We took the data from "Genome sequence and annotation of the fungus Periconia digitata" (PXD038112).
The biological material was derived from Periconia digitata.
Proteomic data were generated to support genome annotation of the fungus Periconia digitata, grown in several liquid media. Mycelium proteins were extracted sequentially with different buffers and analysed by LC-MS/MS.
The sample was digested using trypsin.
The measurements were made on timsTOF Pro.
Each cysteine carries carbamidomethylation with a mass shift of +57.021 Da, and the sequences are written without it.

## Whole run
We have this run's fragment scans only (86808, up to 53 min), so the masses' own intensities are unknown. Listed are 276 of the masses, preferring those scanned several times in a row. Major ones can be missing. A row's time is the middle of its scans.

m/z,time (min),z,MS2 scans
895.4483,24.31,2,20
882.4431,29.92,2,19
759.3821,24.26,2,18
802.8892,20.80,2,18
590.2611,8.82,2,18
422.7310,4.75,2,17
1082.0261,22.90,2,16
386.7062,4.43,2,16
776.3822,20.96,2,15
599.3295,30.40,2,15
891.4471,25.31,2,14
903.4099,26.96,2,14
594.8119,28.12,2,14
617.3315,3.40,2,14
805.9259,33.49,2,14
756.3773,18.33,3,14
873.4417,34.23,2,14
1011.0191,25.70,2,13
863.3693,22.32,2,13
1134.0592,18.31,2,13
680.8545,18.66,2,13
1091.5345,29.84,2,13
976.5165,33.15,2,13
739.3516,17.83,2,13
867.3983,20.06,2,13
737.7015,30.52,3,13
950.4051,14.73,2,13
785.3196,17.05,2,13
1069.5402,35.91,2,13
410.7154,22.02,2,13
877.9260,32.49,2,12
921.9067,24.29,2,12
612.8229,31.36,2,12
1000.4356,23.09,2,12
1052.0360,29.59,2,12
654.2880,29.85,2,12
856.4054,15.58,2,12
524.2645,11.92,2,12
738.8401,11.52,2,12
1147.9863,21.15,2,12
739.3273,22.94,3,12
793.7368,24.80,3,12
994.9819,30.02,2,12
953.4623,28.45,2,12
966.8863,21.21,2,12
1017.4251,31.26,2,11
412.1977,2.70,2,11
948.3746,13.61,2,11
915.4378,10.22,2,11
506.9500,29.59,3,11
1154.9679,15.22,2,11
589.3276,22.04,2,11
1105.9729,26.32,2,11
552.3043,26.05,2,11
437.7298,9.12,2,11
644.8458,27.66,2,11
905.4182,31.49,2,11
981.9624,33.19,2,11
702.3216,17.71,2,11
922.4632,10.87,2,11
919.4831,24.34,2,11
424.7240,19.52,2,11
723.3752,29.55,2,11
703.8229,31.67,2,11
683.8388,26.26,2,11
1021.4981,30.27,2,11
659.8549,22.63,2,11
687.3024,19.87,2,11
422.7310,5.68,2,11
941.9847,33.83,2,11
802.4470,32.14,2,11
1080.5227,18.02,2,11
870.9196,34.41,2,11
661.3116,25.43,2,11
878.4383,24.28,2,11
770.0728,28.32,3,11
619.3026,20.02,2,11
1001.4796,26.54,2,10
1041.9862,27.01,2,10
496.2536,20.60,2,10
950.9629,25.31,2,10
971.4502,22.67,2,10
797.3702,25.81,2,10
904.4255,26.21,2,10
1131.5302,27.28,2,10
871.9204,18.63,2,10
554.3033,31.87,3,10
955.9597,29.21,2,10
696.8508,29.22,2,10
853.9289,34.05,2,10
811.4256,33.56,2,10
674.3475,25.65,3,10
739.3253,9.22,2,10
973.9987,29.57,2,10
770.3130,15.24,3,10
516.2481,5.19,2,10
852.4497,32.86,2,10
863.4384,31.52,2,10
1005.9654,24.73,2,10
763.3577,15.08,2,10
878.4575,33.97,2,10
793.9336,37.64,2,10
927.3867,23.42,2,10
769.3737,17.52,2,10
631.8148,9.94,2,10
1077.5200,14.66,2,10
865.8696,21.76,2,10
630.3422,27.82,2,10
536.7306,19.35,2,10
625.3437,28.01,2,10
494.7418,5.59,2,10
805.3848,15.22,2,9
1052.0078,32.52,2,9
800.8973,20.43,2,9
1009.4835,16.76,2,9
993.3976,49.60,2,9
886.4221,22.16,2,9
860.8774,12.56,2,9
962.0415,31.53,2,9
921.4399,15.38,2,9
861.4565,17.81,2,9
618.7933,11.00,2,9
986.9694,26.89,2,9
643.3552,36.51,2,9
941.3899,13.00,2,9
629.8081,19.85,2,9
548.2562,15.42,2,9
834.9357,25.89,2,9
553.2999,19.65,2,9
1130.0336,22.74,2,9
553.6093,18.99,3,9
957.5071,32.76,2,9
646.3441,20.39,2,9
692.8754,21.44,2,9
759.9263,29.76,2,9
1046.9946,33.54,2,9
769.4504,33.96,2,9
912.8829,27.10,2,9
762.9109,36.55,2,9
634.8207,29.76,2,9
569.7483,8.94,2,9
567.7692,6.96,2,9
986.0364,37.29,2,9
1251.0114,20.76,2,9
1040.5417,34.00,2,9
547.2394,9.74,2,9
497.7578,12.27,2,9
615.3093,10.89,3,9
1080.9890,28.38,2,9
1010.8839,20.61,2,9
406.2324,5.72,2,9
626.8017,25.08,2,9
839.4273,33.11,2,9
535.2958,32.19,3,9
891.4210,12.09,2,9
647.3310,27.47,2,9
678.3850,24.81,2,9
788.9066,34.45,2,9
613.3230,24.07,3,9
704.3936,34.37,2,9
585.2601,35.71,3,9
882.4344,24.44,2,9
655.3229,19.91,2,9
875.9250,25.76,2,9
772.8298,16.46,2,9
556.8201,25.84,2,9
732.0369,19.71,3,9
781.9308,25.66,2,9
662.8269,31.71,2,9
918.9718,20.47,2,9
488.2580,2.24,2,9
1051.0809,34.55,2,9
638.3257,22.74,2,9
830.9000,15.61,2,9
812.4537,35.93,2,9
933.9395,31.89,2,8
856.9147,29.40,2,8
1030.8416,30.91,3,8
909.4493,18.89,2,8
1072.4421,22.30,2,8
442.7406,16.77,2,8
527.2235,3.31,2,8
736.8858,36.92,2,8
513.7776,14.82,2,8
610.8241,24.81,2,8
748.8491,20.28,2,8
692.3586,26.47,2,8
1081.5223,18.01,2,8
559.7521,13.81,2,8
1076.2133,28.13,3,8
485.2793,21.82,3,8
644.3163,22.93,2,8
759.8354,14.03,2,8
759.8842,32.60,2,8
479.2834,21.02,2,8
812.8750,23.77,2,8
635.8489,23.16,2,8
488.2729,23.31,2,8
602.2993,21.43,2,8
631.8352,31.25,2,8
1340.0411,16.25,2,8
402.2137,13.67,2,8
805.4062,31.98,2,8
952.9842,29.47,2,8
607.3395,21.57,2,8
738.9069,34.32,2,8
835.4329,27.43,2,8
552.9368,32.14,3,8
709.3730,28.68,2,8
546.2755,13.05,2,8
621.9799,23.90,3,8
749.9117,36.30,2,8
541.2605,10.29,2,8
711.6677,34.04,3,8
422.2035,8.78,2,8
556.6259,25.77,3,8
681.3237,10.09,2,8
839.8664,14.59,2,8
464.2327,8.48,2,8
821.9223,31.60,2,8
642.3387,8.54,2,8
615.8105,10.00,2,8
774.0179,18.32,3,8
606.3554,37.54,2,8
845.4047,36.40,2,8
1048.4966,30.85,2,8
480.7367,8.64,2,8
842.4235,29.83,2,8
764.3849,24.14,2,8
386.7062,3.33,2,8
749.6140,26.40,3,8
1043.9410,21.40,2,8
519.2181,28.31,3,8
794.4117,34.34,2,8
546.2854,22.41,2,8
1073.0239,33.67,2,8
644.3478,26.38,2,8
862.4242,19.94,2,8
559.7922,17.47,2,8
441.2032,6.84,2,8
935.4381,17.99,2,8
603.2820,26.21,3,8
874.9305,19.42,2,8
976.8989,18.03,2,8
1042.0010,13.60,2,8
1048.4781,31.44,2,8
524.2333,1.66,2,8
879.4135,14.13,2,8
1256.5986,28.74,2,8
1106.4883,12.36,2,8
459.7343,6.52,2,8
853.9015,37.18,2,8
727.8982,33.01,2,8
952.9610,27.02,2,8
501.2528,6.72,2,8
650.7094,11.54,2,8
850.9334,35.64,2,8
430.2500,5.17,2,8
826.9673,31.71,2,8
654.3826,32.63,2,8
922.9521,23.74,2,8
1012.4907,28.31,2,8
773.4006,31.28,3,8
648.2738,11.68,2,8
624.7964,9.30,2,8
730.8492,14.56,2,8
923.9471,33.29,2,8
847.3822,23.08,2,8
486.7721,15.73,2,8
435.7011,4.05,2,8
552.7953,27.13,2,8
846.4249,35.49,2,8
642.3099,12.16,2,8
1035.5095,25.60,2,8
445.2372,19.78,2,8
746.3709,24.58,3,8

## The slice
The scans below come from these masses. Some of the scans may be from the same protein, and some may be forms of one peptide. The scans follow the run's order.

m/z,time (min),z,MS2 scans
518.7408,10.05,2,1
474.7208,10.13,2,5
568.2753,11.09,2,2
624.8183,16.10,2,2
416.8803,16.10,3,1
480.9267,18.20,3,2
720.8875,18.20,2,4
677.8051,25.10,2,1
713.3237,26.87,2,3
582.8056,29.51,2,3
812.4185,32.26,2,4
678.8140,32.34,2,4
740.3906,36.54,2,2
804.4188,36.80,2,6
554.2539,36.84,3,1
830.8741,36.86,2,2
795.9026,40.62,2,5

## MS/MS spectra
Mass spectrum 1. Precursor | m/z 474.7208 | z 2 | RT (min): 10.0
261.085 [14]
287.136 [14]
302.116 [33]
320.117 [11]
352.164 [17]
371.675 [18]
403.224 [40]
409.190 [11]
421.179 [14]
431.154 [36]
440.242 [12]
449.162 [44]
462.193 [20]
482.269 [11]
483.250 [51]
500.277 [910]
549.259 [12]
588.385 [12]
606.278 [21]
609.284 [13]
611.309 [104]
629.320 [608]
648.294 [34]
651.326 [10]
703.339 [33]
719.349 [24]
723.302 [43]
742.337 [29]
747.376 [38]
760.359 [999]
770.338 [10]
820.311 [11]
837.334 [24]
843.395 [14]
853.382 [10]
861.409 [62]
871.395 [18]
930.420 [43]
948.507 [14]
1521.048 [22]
Suggested sequence: STMEPVER, 0.99
Annotation: y6 at 760.359, y4 at 500.277, y5 at 629.320, y5-H2O at 611.309, y7 at 861.409, y4-NH3 at 483.250, b4 at 449.162, y3 at 403.224, b4-H2O at 431.154, b3-H2O at 302.116, y6-H2O at 742.337, y6-H2O²⁺ at 371.675, y7-H2O at 843.395, y2-NH3 at 287.136, y4-H2O at 482.269

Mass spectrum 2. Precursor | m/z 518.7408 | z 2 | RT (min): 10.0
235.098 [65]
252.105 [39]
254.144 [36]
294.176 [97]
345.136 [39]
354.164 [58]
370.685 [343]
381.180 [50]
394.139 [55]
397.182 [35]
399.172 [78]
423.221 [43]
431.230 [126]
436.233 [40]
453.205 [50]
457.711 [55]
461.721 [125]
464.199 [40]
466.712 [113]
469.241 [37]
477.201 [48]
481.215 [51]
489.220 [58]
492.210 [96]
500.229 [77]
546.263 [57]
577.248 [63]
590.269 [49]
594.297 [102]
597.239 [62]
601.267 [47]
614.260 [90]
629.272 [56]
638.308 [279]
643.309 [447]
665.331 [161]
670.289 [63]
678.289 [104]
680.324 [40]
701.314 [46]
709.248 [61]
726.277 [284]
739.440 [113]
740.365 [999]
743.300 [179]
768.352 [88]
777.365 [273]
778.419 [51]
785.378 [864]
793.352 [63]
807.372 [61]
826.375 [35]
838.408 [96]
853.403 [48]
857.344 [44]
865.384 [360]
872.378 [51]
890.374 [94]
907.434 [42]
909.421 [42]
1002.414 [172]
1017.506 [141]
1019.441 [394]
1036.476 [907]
Suggested sequence: NHFTNEFK, 0.99
Annotation: precursor at 1036.476, y6 at 785.378, b6-NH3 at 726.277, y5 at 638.308, b6 at 743.300, y7²⁺ at 461.721, y2 at 294.176, b7 at 890.374, b5 at 614.260, y6-NH3 at 768.352, b3 at 399.172, b4 at 500.229, b5-NH3 at 597.239, b7-H2O at 872.378, y7-NH3²⁺ at 453.205, y3 at 423.221, internal-TNE at 345.136, b2 at 252.105

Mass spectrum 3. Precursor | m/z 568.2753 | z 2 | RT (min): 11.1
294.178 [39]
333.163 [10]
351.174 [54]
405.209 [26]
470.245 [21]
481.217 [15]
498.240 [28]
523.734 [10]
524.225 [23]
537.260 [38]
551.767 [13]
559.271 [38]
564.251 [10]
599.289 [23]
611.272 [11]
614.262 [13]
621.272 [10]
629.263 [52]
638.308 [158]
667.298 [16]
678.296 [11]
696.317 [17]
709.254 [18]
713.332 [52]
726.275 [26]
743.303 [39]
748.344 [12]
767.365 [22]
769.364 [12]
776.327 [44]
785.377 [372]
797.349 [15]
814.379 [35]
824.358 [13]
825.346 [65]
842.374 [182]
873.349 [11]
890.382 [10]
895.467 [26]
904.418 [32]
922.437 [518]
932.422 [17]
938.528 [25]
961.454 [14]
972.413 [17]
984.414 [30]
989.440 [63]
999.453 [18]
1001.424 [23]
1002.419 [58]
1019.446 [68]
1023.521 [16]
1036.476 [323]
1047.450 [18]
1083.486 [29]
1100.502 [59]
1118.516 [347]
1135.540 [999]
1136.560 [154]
Relative to scan 2, the neutral mass is about 99.07 Da heavier. Shared peaks include that scan's y2, y5 and y6. Moved by the same mass: that scan's b2 to 351.174 (b3 here), b3 to 498.240 (b4 here), b4 to 599.289 (b5 here), b5 to 713.332 (b6 here), b6 to 842.374 (b7 here).
Suggested sequence: VNHFTNEFK, 0.99
Annotation: precursor at 1135.540, y7 at 922.437, y6 at 785.377, y8 at 1036.476, b7 at 842.374, y5 at 638.308, y8-NH3 at 1019.446, b7-NH3 at 825.346, b8 at 989.440, b3 at 351.174, b6 at 713.332, y2 at 294.178, precursor-H2O²⁺ at 559.271, y4 at 537.260, a7 at 814.379, y7-H2O at 904.418, b4 at 498.240, y3-H2O at 405.209, b5 at 599.289, y6-H2O at 767.365, a4 at 470.245, b8-NH3 at 972.413, b4-NH3 at 481.217, b7-H2O at 824.358, b3-H2O at 333.163

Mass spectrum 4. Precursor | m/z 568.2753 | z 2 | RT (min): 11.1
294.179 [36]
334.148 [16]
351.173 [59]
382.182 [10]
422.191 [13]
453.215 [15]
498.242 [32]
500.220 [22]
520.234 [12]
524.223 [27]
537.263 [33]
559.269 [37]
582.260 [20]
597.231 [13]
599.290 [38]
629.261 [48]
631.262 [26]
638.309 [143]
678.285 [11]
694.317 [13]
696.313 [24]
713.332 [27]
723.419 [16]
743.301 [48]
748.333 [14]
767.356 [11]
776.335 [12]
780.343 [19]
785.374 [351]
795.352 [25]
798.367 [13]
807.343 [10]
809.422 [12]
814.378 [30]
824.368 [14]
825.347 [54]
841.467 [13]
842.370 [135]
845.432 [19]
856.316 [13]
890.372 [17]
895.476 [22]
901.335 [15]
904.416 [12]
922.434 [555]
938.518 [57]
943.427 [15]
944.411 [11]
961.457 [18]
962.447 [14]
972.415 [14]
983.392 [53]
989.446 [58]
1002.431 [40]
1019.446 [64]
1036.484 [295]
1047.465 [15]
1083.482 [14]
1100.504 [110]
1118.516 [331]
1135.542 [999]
Same precursor as scan 3 and at about the same time. The peaks in common include that scan's b7, b8, y2, y4, y5, y6, y7 and y8.
Suggested sequence: VNHFTNEFK, 0.99
Annotation: precursor at 1135.542, y7 at 922.434, y6 at 785.374, y8 at 1036.484, y5 at 638.309, b7 at 842.370, y8-NH3 at 1019.446, b3 at 351.173, b8 at 989.446, b7-NH3 at 825.347, b5 at 599.290, precursor-H2O²⁺ at 559.269, y2 at 294.179, y4 at 537.263, b4 at 498.242, a7 at 814.378, b6 at 713.332, internal-NHFT at 500.220, b5-NH3 at 582.260, b3-NH3 at 334.148, b7-H2O at 824.368, b8-NH3 at 972.415, y7-H2O at 904.416, y4-NH3 at 520.234

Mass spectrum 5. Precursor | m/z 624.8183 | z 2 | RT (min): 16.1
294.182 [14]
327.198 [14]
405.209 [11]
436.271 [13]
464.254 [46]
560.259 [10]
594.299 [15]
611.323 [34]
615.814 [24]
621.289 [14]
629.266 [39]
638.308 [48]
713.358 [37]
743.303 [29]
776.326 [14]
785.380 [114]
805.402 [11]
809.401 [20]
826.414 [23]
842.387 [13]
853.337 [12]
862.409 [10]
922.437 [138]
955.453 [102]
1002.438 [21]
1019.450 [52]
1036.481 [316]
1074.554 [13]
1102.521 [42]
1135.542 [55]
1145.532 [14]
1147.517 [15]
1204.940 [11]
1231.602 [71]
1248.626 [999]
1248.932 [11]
Against scan 3, this peptide measures about 113.09 Da heavier. Shared peaks include scan 3's y2, y5, y6, y7 and y8. Moved by the same mass: that scan's b3 to 464.254 (b4 here), b4 to 611.323 (b5 here), b6 to 826.414 (b7 here), b7 to 955.453 (b8 here), b8 to 1102.521 (b9 here).
Suggested sequence: LVNHFTNEFK, 0.99
Annotation: precursor at 1248.626, y8 at 1036.481, y7 at 922.437, y6 at 785.380, b8 at 955.453, y9 at 1135.542, y8-NH3 at 1019.450, y5 at 638.308, b4 at 464.254, b9 at 1102.521, b5 at 611.323, precursor-H2O²⁺ at 615.814, b7 at 826.414, b7-NH3 at 809.401, b5-NH3 at 594.299, y2 at 294.182, y5-NH3 at 621.289, b3 at 327.198, y3-H2O at 405.209

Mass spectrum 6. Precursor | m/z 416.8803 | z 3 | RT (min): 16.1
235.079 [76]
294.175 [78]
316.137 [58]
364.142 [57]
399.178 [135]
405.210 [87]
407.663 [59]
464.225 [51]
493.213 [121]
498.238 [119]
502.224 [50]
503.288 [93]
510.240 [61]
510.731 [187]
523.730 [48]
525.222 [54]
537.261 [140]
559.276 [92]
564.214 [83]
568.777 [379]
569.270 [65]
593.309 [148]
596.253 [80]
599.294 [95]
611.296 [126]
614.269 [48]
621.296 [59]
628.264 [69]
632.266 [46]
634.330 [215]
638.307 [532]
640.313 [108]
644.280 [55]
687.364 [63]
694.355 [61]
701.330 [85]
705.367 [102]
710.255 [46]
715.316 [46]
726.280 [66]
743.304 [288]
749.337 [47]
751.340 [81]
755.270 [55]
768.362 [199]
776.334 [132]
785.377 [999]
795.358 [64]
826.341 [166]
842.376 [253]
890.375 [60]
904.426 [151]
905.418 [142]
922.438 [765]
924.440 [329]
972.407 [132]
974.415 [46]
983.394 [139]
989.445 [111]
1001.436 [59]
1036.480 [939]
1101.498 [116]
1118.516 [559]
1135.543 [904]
Same neutral mass as scan 5, in a different charge state and at about the same time. Recurring here: scan 5's y2, y5, y6, y7, y8 and y9.
Suggested sequence: LVNHFTNEFK, 0.99
Annotation: y6 at 785.377, y8 at 1036.480, y9 at 1135.543, y7 at 922.438, y9-NH3 at 1118.516, y5 at 638.307, y6-NH3 at 768.362, y7-H2O at 904.426, b5-H2O at 593.309, y7-NH3 at 905.418, y4 at 537.261, internal-VNHF at 498.238, y9-H2O²⁺ at 559.276, y3-H2O at 405.210, y2 at 294.175, b6-H2O at 694.355

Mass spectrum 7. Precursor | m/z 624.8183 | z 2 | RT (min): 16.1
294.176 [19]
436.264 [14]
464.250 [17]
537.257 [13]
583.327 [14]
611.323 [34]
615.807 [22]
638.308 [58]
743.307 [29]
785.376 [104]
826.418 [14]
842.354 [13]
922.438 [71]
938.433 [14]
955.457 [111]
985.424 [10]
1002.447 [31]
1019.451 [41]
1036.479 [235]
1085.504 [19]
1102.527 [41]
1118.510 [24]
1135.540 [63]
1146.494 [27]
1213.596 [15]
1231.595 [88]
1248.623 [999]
The same precursor as scan 5 and at about the same time. Shared peaks include that scan's b8, b9, y2, y5, y6, y7, y8 and y9.
Suggested sequence: LVNHFTNEFK, 0.99
Annotation: precursor at 1248.623, y8 at 1036.479, b8 at 955.457, y6 at 785.376, y7 at 922.438, y9 at 1135.540, y5 at 638.308, y8-NH3 at 1019.451, b9 at 1102.527, b5 at 611.323, y9-NH3 at 1118.510, precursor-H2O²⁺ at 615.807, b9-NH3 at 1085.504, y2 at 294.176, b4 at 464.250, b8-NH3 at 938.433, b7 at 826.418, a5 at 583.327, a4 at 436.264, y4 at 537.257

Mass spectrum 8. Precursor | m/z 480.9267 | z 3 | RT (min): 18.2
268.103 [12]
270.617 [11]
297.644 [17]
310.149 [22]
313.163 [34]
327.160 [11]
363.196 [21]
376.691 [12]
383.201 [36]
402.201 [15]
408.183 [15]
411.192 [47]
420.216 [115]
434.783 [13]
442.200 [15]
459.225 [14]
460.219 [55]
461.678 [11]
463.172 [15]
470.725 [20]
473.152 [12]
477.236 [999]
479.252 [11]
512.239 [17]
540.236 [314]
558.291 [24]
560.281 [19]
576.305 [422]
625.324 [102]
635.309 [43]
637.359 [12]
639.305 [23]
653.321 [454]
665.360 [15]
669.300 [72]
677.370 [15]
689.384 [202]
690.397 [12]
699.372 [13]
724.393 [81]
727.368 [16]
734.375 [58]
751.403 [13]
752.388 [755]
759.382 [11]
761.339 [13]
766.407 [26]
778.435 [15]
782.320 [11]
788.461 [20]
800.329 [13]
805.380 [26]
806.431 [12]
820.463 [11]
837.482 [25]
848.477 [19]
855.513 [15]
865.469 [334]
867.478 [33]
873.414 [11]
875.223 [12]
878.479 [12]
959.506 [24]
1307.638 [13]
Suggested sequence: SSVHEIVLVGGSTR, 0.99
Annotation: y5 at 477.236, b7 at 752.388, b6 at 653.321, y6 at 576.305, b8 at 865.469, b5 at 540.236, y7 at 689.384, y4 at 420.216, a6 at 625.324, a7 at 724.393, b7-H2O at 734.375, b4 at 411.192, b6-H2O at 635.309, a4 at 383.201, y6-H2O at 558.291, y3 at 363.196, y8 at 788.461, a5 at 512.239, y13²⁺ at 677.370, y4-H2O at 402.201, y5-H2O at 459.225, b7²⁺ at 376.691, b5²⁺ at 270.617, b6²⁺ at 327.160

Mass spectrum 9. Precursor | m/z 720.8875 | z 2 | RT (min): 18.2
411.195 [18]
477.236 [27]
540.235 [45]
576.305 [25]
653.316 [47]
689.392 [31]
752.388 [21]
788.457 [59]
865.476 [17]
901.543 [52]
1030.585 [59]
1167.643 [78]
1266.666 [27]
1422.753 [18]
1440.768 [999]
Same neutral mass as scan 8, at another charge and at about the same time. Shared peaks include scan 8's b5, b6, b7, b8, y5, y6, y7 and y8.
Suggested sequence: SSVHEIVLVGGSTR, 0.99
Annotation: precursor at 1440.768, y11 at 1167.643, y10 at 1030.585, y8 at 788.457, y9 at 901.543, b6 at 653.316, b5 at 540.235, y7 at 689.392, b13 at 1266.666, y5 at 477.236, y6 at 576.305, b7 at 752.388, b4 at 411.195, b8 at 865.476

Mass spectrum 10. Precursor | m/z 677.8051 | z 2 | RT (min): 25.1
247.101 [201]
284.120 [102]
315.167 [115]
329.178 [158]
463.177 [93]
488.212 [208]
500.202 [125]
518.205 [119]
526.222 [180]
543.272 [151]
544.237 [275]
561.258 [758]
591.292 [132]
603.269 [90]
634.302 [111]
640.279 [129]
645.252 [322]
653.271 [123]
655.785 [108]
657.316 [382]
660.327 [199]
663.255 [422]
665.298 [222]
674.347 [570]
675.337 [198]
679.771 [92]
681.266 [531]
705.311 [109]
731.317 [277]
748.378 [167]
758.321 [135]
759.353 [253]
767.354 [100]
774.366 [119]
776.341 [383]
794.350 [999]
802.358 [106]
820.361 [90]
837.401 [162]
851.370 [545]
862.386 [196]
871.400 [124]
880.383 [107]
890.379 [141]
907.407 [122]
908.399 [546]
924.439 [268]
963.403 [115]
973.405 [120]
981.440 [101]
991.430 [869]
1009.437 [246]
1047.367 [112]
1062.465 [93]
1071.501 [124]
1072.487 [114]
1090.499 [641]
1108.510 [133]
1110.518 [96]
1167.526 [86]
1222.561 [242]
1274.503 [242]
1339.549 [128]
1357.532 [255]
Suggested sequence: ETAESYLGGTVNN, 0.99
Annotation: b7 at 794.350, b10-H2O at 991.430, y6 at 561.258, b11-H2O at 1090.499, y7 at 674.347, b9 at 908.399, b8 at 851.370, b6 at 681.266, b6-H2O at 663.255, b7-H2O at 776.341, y7-NH3 at 657.316, y6-NH3 at 544.237, y9 at 924.439, b10 at 1009.437, b12 at 1222.561, y2 at 247.101, y8 at 837.401, internal-LGGT at 329.178, b9-H2O at 890.379, b11 at 1108.510, b5-H2O at 500.202, a6 at 653.271, y9-NH3 at 907.407, b5 at 518.205, b3-H2O at 284.120, a10 at 981.440

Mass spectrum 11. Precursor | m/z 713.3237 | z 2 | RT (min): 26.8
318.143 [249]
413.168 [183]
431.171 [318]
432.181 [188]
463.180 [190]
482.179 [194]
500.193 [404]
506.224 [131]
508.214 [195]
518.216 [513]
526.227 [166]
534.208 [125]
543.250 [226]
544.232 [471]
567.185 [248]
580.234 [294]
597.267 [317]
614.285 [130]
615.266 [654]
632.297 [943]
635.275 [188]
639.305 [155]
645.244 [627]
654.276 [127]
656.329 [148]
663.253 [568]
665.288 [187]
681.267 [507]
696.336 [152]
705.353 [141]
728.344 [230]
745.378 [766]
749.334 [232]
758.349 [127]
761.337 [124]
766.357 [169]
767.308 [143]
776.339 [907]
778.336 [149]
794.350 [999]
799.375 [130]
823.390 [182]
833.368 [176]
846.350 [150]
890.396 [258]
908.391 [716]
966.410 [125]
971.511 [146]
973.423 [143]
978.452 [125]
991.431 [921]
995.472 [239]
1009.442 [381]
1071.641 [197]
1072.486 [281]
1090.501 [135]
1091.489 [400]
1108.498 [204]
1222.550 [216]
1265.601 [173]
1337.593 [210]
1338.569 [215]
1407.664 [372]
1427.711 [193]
Compared with scan 10, this peptide measures about 71.04 Da heavier. Shared peaks include that scan's b6, b7, b9, b10, b11 and b12. Shifted by that mass: that scan's y2 to 318.143 (y3 here), y6 to 632.297 (y7 here), y7 to 745.378 (y8 here), y9 to 995.472 (y10 here).
Suggested sequence: ETAESYLGGTVNNA, 0.99
Annotation: b7 at 794.350, y7 at 632.297, b10-H2O at 991.431, b7-H2O at 776.339, y8 at 745.378, b9 at 908.391, y7-NH3 at 615.266, b6-H2O at 663.253, b6 at 681.267, b5-H2O at 500.193, b10 at 1009.442, b4 at 431.171, y3 at 318.143, y10 at 995.472, y8-NH3 at 728.344, b12 at 1222.550, b11 at 1108.498, b4-H2O at 413.168, b8-H2O at 833.368, a7 at 766.357, b11-H2O at 1090.501, y7-H2O at 614.285, y10-NH3 at 978.452

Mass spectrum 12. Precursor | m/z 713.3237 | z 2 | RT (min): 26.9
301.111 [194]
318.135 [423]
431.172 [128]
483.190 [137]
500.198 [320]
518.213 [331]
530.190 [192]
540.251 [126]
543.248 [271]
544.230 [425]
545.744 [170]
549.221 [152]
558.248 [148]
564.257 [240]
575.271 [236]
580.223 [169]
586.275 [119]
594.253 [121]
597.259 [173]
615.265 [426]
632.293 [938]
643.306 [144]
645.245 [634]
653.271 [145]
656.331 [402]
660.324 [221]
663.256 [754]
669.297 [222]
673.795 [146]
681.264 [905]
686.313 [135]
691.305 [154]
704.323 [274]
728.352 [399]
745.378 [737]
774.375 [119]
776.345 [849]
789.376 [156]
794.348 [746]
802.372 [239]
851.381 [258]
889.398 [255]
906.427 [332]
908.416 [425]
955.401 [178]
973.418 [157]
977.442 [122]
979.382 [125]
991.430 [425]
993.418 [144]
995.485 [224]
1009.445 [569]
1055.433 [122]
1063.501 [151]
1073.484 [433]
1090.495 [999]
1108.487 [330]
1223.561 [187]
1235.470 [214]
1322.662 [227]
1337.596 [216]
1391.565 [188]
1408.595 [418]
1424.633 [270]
The same precursor as scan 11 and at about the same time. The peaks in common include that scan's b6, b7, b10, b11, y3, y7, y8 and y10.
Suggested sequence: ETAESYLGGTVNNA, 0.99
Annotation: b11-H2O at 1090.495, y7 at 632.293, b6 at 681.264, b7-H2O at 776.345, b6-H2O at 663.256, b7 at 794.348, y8 at 745.378, b10 at 1009.445, y7-NH3 at 615.265, b10-H2O at 991.430, b9 at 908.416, y3 at 318.135, y8-NH3 at 728.352, b5 at 518.213, b11 at 1108.487, b5-H2O at 500.198, precursor-H2O²⁺ at 704.323, b8 at 851.381, y6 at 575.271, y10 at 995.485, y3-NH3 at 301.111, y6-NH3 at 558.248, a6 at 653.271, b4 at 431.172, y10-H2O at 977.442

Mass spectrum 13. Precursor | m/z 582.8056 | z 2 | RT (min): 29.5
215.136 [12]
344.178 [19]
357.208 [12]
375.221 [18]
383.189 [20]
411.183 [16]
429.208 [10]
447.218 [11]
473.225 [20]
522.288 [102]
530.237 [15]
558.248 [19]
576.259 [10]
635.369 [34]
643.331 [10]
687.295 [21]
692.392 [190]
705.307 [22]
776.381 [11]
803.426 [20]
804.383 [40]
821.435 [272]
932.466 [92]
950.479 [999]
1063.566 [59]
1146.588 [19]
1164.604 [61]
Suggested sequence: TIEEGIFEVK, 0.99
Annotation: y8 at 950.479, y7 at 821.435, y6 at 692.392, y4 at 522.288, y8-H2O at 932.466, precursor at 1164.604, y9 at 1063.566, y5 at 635.369, y7-H2O at 803.426, b4 at 473.225, b3 at 344.178, y3 at 375.221, b5 at 530.237, b2 at 215.136, y3-H2O at 357.208, internal-EGIF at 447.218, b6 at 643.331

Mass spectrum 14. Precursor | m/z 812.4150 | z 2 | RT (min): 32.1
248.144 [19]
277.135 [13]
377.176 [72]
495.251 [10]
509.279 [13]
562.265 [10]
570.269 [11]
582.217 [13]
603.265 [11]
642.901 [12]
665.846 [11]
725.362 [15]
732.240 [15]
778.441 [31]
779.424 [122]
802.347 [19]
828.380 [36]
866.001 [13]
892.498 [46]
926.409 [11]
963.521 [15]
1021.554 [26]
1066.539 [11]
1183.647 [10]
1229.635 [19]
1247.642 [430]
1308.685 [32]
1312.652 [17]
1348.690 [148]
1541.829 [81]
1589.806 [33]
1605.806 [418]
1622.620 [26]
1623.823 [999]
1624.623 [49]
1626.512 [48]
Suggested sequence: QFTPEEISSM[+15.9949]VLVK, 0.90
Annotation: precursor at 1623.823, y11 at 1247.642, y12 at 1348.690, y7 at 779.424, b3 at 377.176, y9 at 1021.554, y11-H2O at 1229.635, b5 at 603.265, y12-H2O²⁺ at 665.846, y11-CH4SO at 1183.647

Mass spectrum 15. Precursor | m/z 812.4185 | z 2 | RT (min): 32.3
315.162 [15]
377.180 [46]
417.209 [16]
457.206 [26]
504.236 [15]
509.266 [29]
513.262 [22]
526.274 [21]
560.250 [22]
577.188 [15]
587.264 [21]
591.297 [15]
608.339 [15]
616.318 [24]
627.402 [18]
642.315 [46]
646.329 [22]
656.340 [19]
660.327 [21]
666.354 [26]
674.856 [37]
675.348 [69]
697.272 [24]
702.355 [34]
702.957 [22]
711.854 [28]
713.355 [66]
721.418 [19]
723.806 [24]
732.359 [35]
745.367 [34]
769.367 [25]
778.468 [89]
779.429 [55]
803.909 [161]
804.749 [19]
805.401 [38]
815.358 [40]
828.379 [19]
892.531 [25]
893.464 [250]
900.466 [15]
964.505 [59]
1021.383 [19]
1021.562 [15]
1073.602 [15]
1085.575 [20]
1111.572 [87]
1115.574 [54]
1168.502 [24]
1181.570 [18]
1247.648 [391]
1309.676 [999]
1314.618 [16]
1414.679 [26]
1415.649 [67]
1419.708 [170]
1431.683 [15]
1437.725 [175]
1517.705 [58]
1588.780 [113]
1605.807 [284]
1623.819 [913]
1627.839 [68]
Same precursor as scan 14 and at about the same time. Recurring here: that scan's b3, y7, y9 and y11.
Suggested sequence: QFTPEEISSM[+15.9949]VLVK, 0.90
Annotation: precursor at 1623.819, y11 at 1247.648, precursor-NH3²⁺ at 803.909, y7 at 779.429, b3 at 377.180, y12²⁺ at 674.856, b4-NH3 at 457.206, y12-NH3²⁺ at 666.354, y8 at 892.531, b7-NH3 at 828.379, y9 at 1021.562

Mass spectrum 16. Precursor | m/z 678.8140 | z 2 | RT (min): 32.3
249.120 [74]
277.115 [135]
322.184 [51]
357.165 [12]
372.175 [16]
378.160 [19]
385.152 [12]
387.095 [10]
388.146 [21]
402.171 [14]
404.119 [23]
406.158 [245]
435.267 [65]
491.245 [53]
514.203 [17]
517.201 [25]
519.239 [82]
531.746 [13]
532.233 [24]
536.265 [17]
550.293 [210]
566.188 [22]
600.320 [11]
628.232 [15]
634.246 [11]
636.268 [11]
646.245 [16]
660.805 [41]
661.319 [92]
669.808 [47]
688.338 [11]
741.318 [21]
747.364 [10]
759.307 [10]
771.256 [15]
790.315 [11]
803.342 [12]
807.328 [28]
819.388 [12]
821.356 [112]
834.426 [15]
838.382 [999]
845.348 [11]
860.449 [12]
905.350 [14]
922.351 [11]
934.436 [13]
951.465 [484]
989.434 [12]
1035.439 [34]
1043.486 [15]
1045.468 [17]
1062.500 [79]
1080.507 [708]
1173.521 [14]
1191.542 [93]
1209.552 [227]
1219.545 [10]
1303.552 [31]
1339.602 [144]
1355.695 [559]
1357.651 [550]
Suggested sequence: FEELCQDLFR, 0.99
Annotation: y6 at 838.382, y8 at 1080.507, y7 at 951.465, b3 at 406.158, y9 at 1209.552, y4 at 550.293, b2 at 277.115, y6-NH3 at 821.356, y9-H2O at 1191.542, y5-NH3 at 661.319, b4 at 519.239, y8-H2O at 1062.500, a2 at 249.120, y3 at 435.267, a4 at 491.245, y2 at 322.184, precursor-H2O²⁺ at 669.808, b8 at 1035.439, b6 at 807.328, internal-LCQD at 517.201, internal-CQD at 404.119, b3-H2O at 388.146, a3 at 378.160, internal-EEL at 372.175, y7-NH3 at 934.436, y8-H2O²⁺ at 531.746, b7 at 922.351

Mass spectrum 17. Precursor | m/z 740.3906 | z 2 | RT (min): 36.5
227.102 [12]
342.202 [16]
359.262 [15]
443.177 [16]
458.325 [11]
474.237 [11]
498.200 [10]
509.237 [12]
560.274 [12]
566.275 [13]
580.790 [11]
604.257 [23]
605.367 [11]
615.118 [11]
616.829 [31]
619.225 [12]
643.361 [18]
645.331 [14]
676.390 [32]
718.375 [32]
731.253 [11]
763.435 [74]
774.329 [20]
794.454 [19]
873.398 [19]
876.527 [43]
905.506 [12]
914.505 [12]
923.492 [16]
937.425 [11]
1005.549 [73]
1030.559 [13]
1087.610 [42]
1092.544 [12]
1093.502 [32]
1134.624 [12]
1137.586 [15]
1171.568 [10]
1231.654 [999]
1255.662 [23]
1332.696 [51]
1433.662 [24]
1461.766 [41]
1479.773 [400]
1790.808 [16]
Suggested sequence: FTPEEISSMVLVK, 0.99
Annotation: y11 at 1231.654, precursor at 1479.773, y7 at 763.435, y9 at 1005.549, y12 at 1332.696, y8 at 876.527, y6 at 676.390, b5 at 604.257, b8-H2O at 873.398, y3 at 359.262, internal-PE at 227.102, y4 at 458.325

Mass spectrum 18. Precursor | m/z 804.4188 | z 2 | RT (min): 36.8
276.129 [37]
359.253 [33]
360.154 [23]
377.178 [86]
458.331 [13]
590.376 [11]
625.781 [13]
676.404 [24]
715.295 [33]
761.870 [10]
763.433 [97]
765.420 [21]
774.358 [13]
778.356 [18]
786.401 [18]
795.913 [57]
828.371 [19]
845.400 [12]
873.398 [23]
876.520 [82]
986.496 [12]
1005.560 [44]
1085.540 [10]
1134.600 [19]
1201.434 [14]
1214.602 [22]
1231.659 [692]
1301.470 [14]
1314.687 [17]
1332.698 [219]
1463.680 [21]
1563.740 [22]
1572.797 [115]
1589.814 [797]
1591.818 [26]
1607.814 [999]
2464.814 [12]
Compared with scan 14, the neutral mass is about 15.99 Da lighter. The peaks in common include that scan's b3. Moved by the same mass: scan 14's y7 to 763.433, y9 to 1005.560, y11 to 1231.659, y12 to 1332.698.
Suggested sequence: QFTPEEISSMVLVK, 0.99
Annotation: y11 at 1231.659, y12 at 1332.698, y7 at 763.433, b3 at 377.178, y8 at 876.520, y9 at 1005.560, b2 at 276.129, b6-NH3 at 715.295, y6 at 676.404, b3-NH3 at 360.154, y10 at 1134.600, b7-NH3 at 828.371, y12-H2O at 1314.687, y4 at 458.331, b7 at 845.400

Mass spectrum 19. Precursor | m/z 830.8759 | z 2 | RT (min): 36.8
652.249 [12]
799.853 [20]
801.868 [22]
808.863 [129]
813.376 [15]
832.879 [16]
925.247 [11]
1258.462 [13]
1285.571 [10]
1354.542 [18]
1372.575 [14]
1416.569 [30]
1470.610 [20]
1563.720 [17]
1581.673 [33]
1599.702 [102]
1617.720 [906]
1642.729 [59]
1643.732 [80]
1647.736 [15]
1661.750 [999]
Suggested sequence: QFTPEEISSMVLVK with an iron(III) ion in place of three protons (+52.911 Da); the site is not settled, 0.35
Annotation: nothing assigned

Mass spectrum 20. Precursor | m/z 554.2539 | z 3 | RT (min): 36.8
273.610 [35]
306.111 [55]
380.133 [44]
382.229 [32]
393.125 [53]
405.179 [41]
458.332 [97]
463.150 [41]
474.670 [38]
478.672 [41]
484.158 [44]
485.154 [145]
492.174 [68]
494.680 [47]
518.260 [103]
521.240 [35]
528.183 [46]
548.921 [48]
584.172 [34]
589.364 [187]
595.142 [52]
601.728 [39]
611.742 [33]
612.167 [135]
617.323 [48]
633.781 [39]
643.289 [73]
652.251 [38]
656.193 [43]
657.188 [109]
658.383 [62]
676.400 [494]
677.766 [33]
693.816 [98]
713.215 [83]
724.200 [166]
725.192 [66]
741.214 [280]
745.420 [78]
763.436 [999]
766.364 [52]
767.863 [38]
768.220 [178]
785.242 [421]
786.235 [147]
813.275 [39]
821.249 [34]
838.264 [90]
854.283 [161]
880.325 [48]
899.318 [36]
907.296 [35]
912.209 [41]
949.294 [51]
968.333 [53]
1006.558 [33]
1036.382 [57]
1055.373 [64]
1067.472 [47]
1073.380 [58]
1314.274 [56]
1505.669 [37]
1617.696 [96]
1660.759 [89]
Suggested sequence: QFTPEEISSMVLVK and an iron(III) ion in place of three protons (+52.911 Da), position not fixed by the fragments, 0.40
Annotation: y7 at 763.436, y6 at 676.400, b6 at 785.242, y5 at 589.364, b6-NH3 at 768.220, y4 at 458.332, y7-H2O at 745.420, b9-NH3 at 1055.373, y6-H2O at 658.383, internal-SSM at 306.111, b8-NH3 at 968.333, b5 at 656.193, internal-SSMV at 405.179, y11-H2O²⁺ at 633.781, y7²⁺ at 382.229

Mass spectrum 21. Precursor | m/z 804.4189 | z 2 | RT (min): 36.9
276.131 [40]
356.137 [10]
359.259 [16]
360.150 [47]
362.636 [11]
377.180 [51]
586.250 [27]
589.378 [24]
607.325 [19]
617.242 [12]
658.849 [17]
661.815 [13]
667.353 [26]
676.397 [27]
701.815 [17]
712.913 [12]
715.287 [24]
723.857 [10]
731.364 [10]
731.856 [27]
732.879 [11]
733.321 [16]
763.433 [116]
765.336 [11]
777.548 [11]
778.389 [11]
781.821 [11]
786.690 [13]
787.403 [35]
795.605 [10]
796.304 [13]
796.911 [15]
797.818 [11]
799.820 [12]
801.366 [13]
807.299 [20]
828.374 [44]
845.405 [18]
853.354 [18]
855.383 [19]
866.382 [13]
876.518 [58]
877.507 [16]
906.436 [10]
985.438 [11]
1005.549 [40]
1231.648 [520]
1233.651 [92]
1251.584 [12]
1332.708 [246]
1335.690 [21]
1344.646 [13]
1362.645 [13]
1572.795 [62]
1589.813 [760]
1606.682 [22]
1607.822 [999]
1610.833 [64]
Same precursor as scan 18 and at about the same time. The peaks in common include that scan's b3, b7, y6, y7, y8, y9, y11 and y12.
Suggested sequence: QFTPEEISSMVLVK, 0.99
Annotation: precursor at 1607.822, y11 at 1231.648, y12 at 1332.708, y7 at 763.433, y8 at 876.518, b3 at 377.180, b3-NH3 at 360.150, b7-NH3 at 828.374, y9 at 1005.549, b2 at 276.131, b5-NH3 at 586.250, y6 at 676.397, b6-NH3 at 715.287, y5 at 589.378, y11-H2O²⁺ at 607.325, b7 at 845.405, y3 at 359.259, b12 at 1362.645, b12-H2O at 1344.646

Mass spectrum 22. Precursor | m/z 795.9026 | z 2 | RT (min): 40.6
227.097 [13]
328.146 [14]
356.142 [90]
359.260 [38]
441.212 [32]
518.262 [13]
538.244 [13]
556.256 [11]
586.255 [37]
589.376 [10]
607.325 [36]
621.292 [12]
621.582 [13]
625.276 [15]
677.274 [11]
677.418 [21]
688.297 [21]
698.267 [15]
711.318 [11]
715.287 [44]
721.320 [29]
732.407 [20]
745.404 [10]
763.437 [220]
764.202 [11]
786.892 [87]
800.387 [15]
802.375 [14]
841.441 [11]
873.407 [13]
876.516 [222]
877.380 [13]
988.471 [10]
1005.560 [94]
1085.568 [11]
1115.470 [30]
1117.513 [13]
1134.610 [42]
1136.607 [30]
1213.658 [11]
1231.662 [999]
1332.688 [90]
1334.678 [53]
Against scan 18, the neutral mass is about 17.03 Da lighter. Recurring here: that scan's y7, y8, y9, y10, y11 and y12.
Suggested sequence: [-17.0265]-QFTPEEISSMVLVK, 0.99
Annotation: y11 at 1231.662, y8 at 876.516, y7 at 763.437, y9 at 1005.560, internal-PEE at 356.142, y12 at 1332.688, precursor-H2O²⁺ at 786.892, b6 at 715.287, y10 at 1134.610, y3 at 359.260, b5 at 586.255, y11-H2O²⁺ at 607.325, b10-H2O at 1115.470, b6-NH3 at 698.267, internal-PEEIS at 556.256, y11-H2O at 1213.658, y5 at 589.376

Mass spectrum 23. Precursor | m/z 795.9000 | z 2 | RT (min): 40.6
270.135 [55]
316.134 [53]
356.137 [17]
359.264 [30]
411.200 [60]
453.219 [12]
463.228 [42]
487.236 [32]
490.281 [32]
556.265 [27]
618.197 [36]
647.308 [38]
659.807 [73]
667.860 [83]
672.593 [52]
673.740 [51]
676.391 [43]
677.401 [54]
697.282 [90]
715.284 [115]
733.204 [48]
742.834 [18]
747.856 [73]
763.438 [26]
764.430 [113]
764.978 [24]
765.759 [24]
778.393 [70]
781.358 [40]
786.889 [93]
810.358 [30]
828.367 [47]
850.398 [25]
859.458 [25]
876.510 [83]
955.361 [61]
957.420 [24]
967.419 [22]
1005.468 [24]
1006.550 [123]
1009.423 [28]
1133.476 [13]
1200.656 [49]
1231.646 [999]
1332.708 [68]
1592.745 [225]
Same precursor as scan 22 and at about the same time. The peaks in common include that scan's b6, y3, y7, y8, y11 and y12.
Suggested sequence: [-17.0265]-QFTPEEISSMVLVK, 0.90
Annotation: y11 at 1231.646, b6 at 715.284, precursor-H2O²⁺ at 786.889, b6-H2O at 697.282, y8 at 876.510, y12 at 1332.708, b7 at 828.367, y6 at 676.391, y3 at 359.264, b7-H2O at 810.358, y7 at 763.438, b10 at 1133.476

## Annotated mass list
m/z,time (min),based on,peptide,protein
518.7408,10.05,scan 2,NHFTNEFK,Heat shock protein 70 (A0A9W4XRU6)
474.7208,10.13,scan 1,STMEPVER,Heat shock protein 70 (A0A9W4XRU6)
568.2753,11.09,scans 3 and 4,VNHFTNEFK,Heat shock protein 70 (A0A9W4XRU6)
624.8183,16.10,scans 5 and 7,LVNHFTNEFK,Heat shock protein 70 (A0A9W4XRU6)
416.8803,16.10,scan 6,LVNHFTNEFK,Heat shock protein 70 (A0A9W4XRU6)
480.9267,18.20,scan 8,SSVHEIVLVGGSTR,Heat shock protein 70 (A0A9W4XRU6)
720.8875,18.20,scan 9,SSVHEIVLVGGSTR,Heat shock protein 70 (A0A9W4XRU6)
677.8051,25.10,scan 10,ETAESYLGGTVNN,Heat shock protein 70 (A0A9W4XRU6)
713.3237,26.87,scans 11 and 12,ETAESYLGGTVNNA,Heat shock protein 70 (A0A9W4XRU6)
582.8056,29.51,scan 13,TIEEGIFEVK,Heat shock protein 70 (A0A9W4XRU6)
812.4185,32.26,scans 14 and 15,QFTPEEISSM[+15.9949]VLVK,Heat shock protein 70 (A0A9W4XRU6)
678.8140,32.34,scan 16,FEELCQDLFR,Heat shock protein 70 (A0A9W4XRU6)
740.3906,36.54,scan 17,FTPEEISSMVLVK,Heat shock protein 70 (A0A9W4XRU6)
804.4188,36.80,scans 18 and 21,QFTPEEISSMVLVK,Heat shock protein 70 (A0A9W4XRU6)
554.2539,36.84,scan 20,QFTPEEISSMVLVK + an iron(III) ion in place of three protons (+52.911 Da) (site open) (only a guess),"Heat shock protein 70 (A0A9W4XRU6), if the peptide is right"
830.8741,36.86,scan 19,"QFTPEEISSMVLVK plus an iron(III) ion in place of three protons (+52.911 Da), site not determined (only a guess)","Heat shock protein 70 (A0A9W4XRU6), if the peptide is right"
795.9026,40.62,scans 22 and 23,[-17.0265]-QFTPEEISSMVLVK,Heat shock protein 70 (A0A9W4XRU6)

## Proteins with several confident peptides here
- Scans 1, 2, 3, 4, 5, 6, 7, 8, 9, 10, 11, 12, 13, 14, 15, 16, 17, 18, 21, 22 and 23: 11 peptides of Heat shock protein 70 (PDIGIT_LOCUS3499, A0A9W4XRU6). These scans cover residues 111-124, 127-140, 209-218, 235-244, 300-317 and 327-340 of its 651 residues. Scans 19 and 20 may belong here too.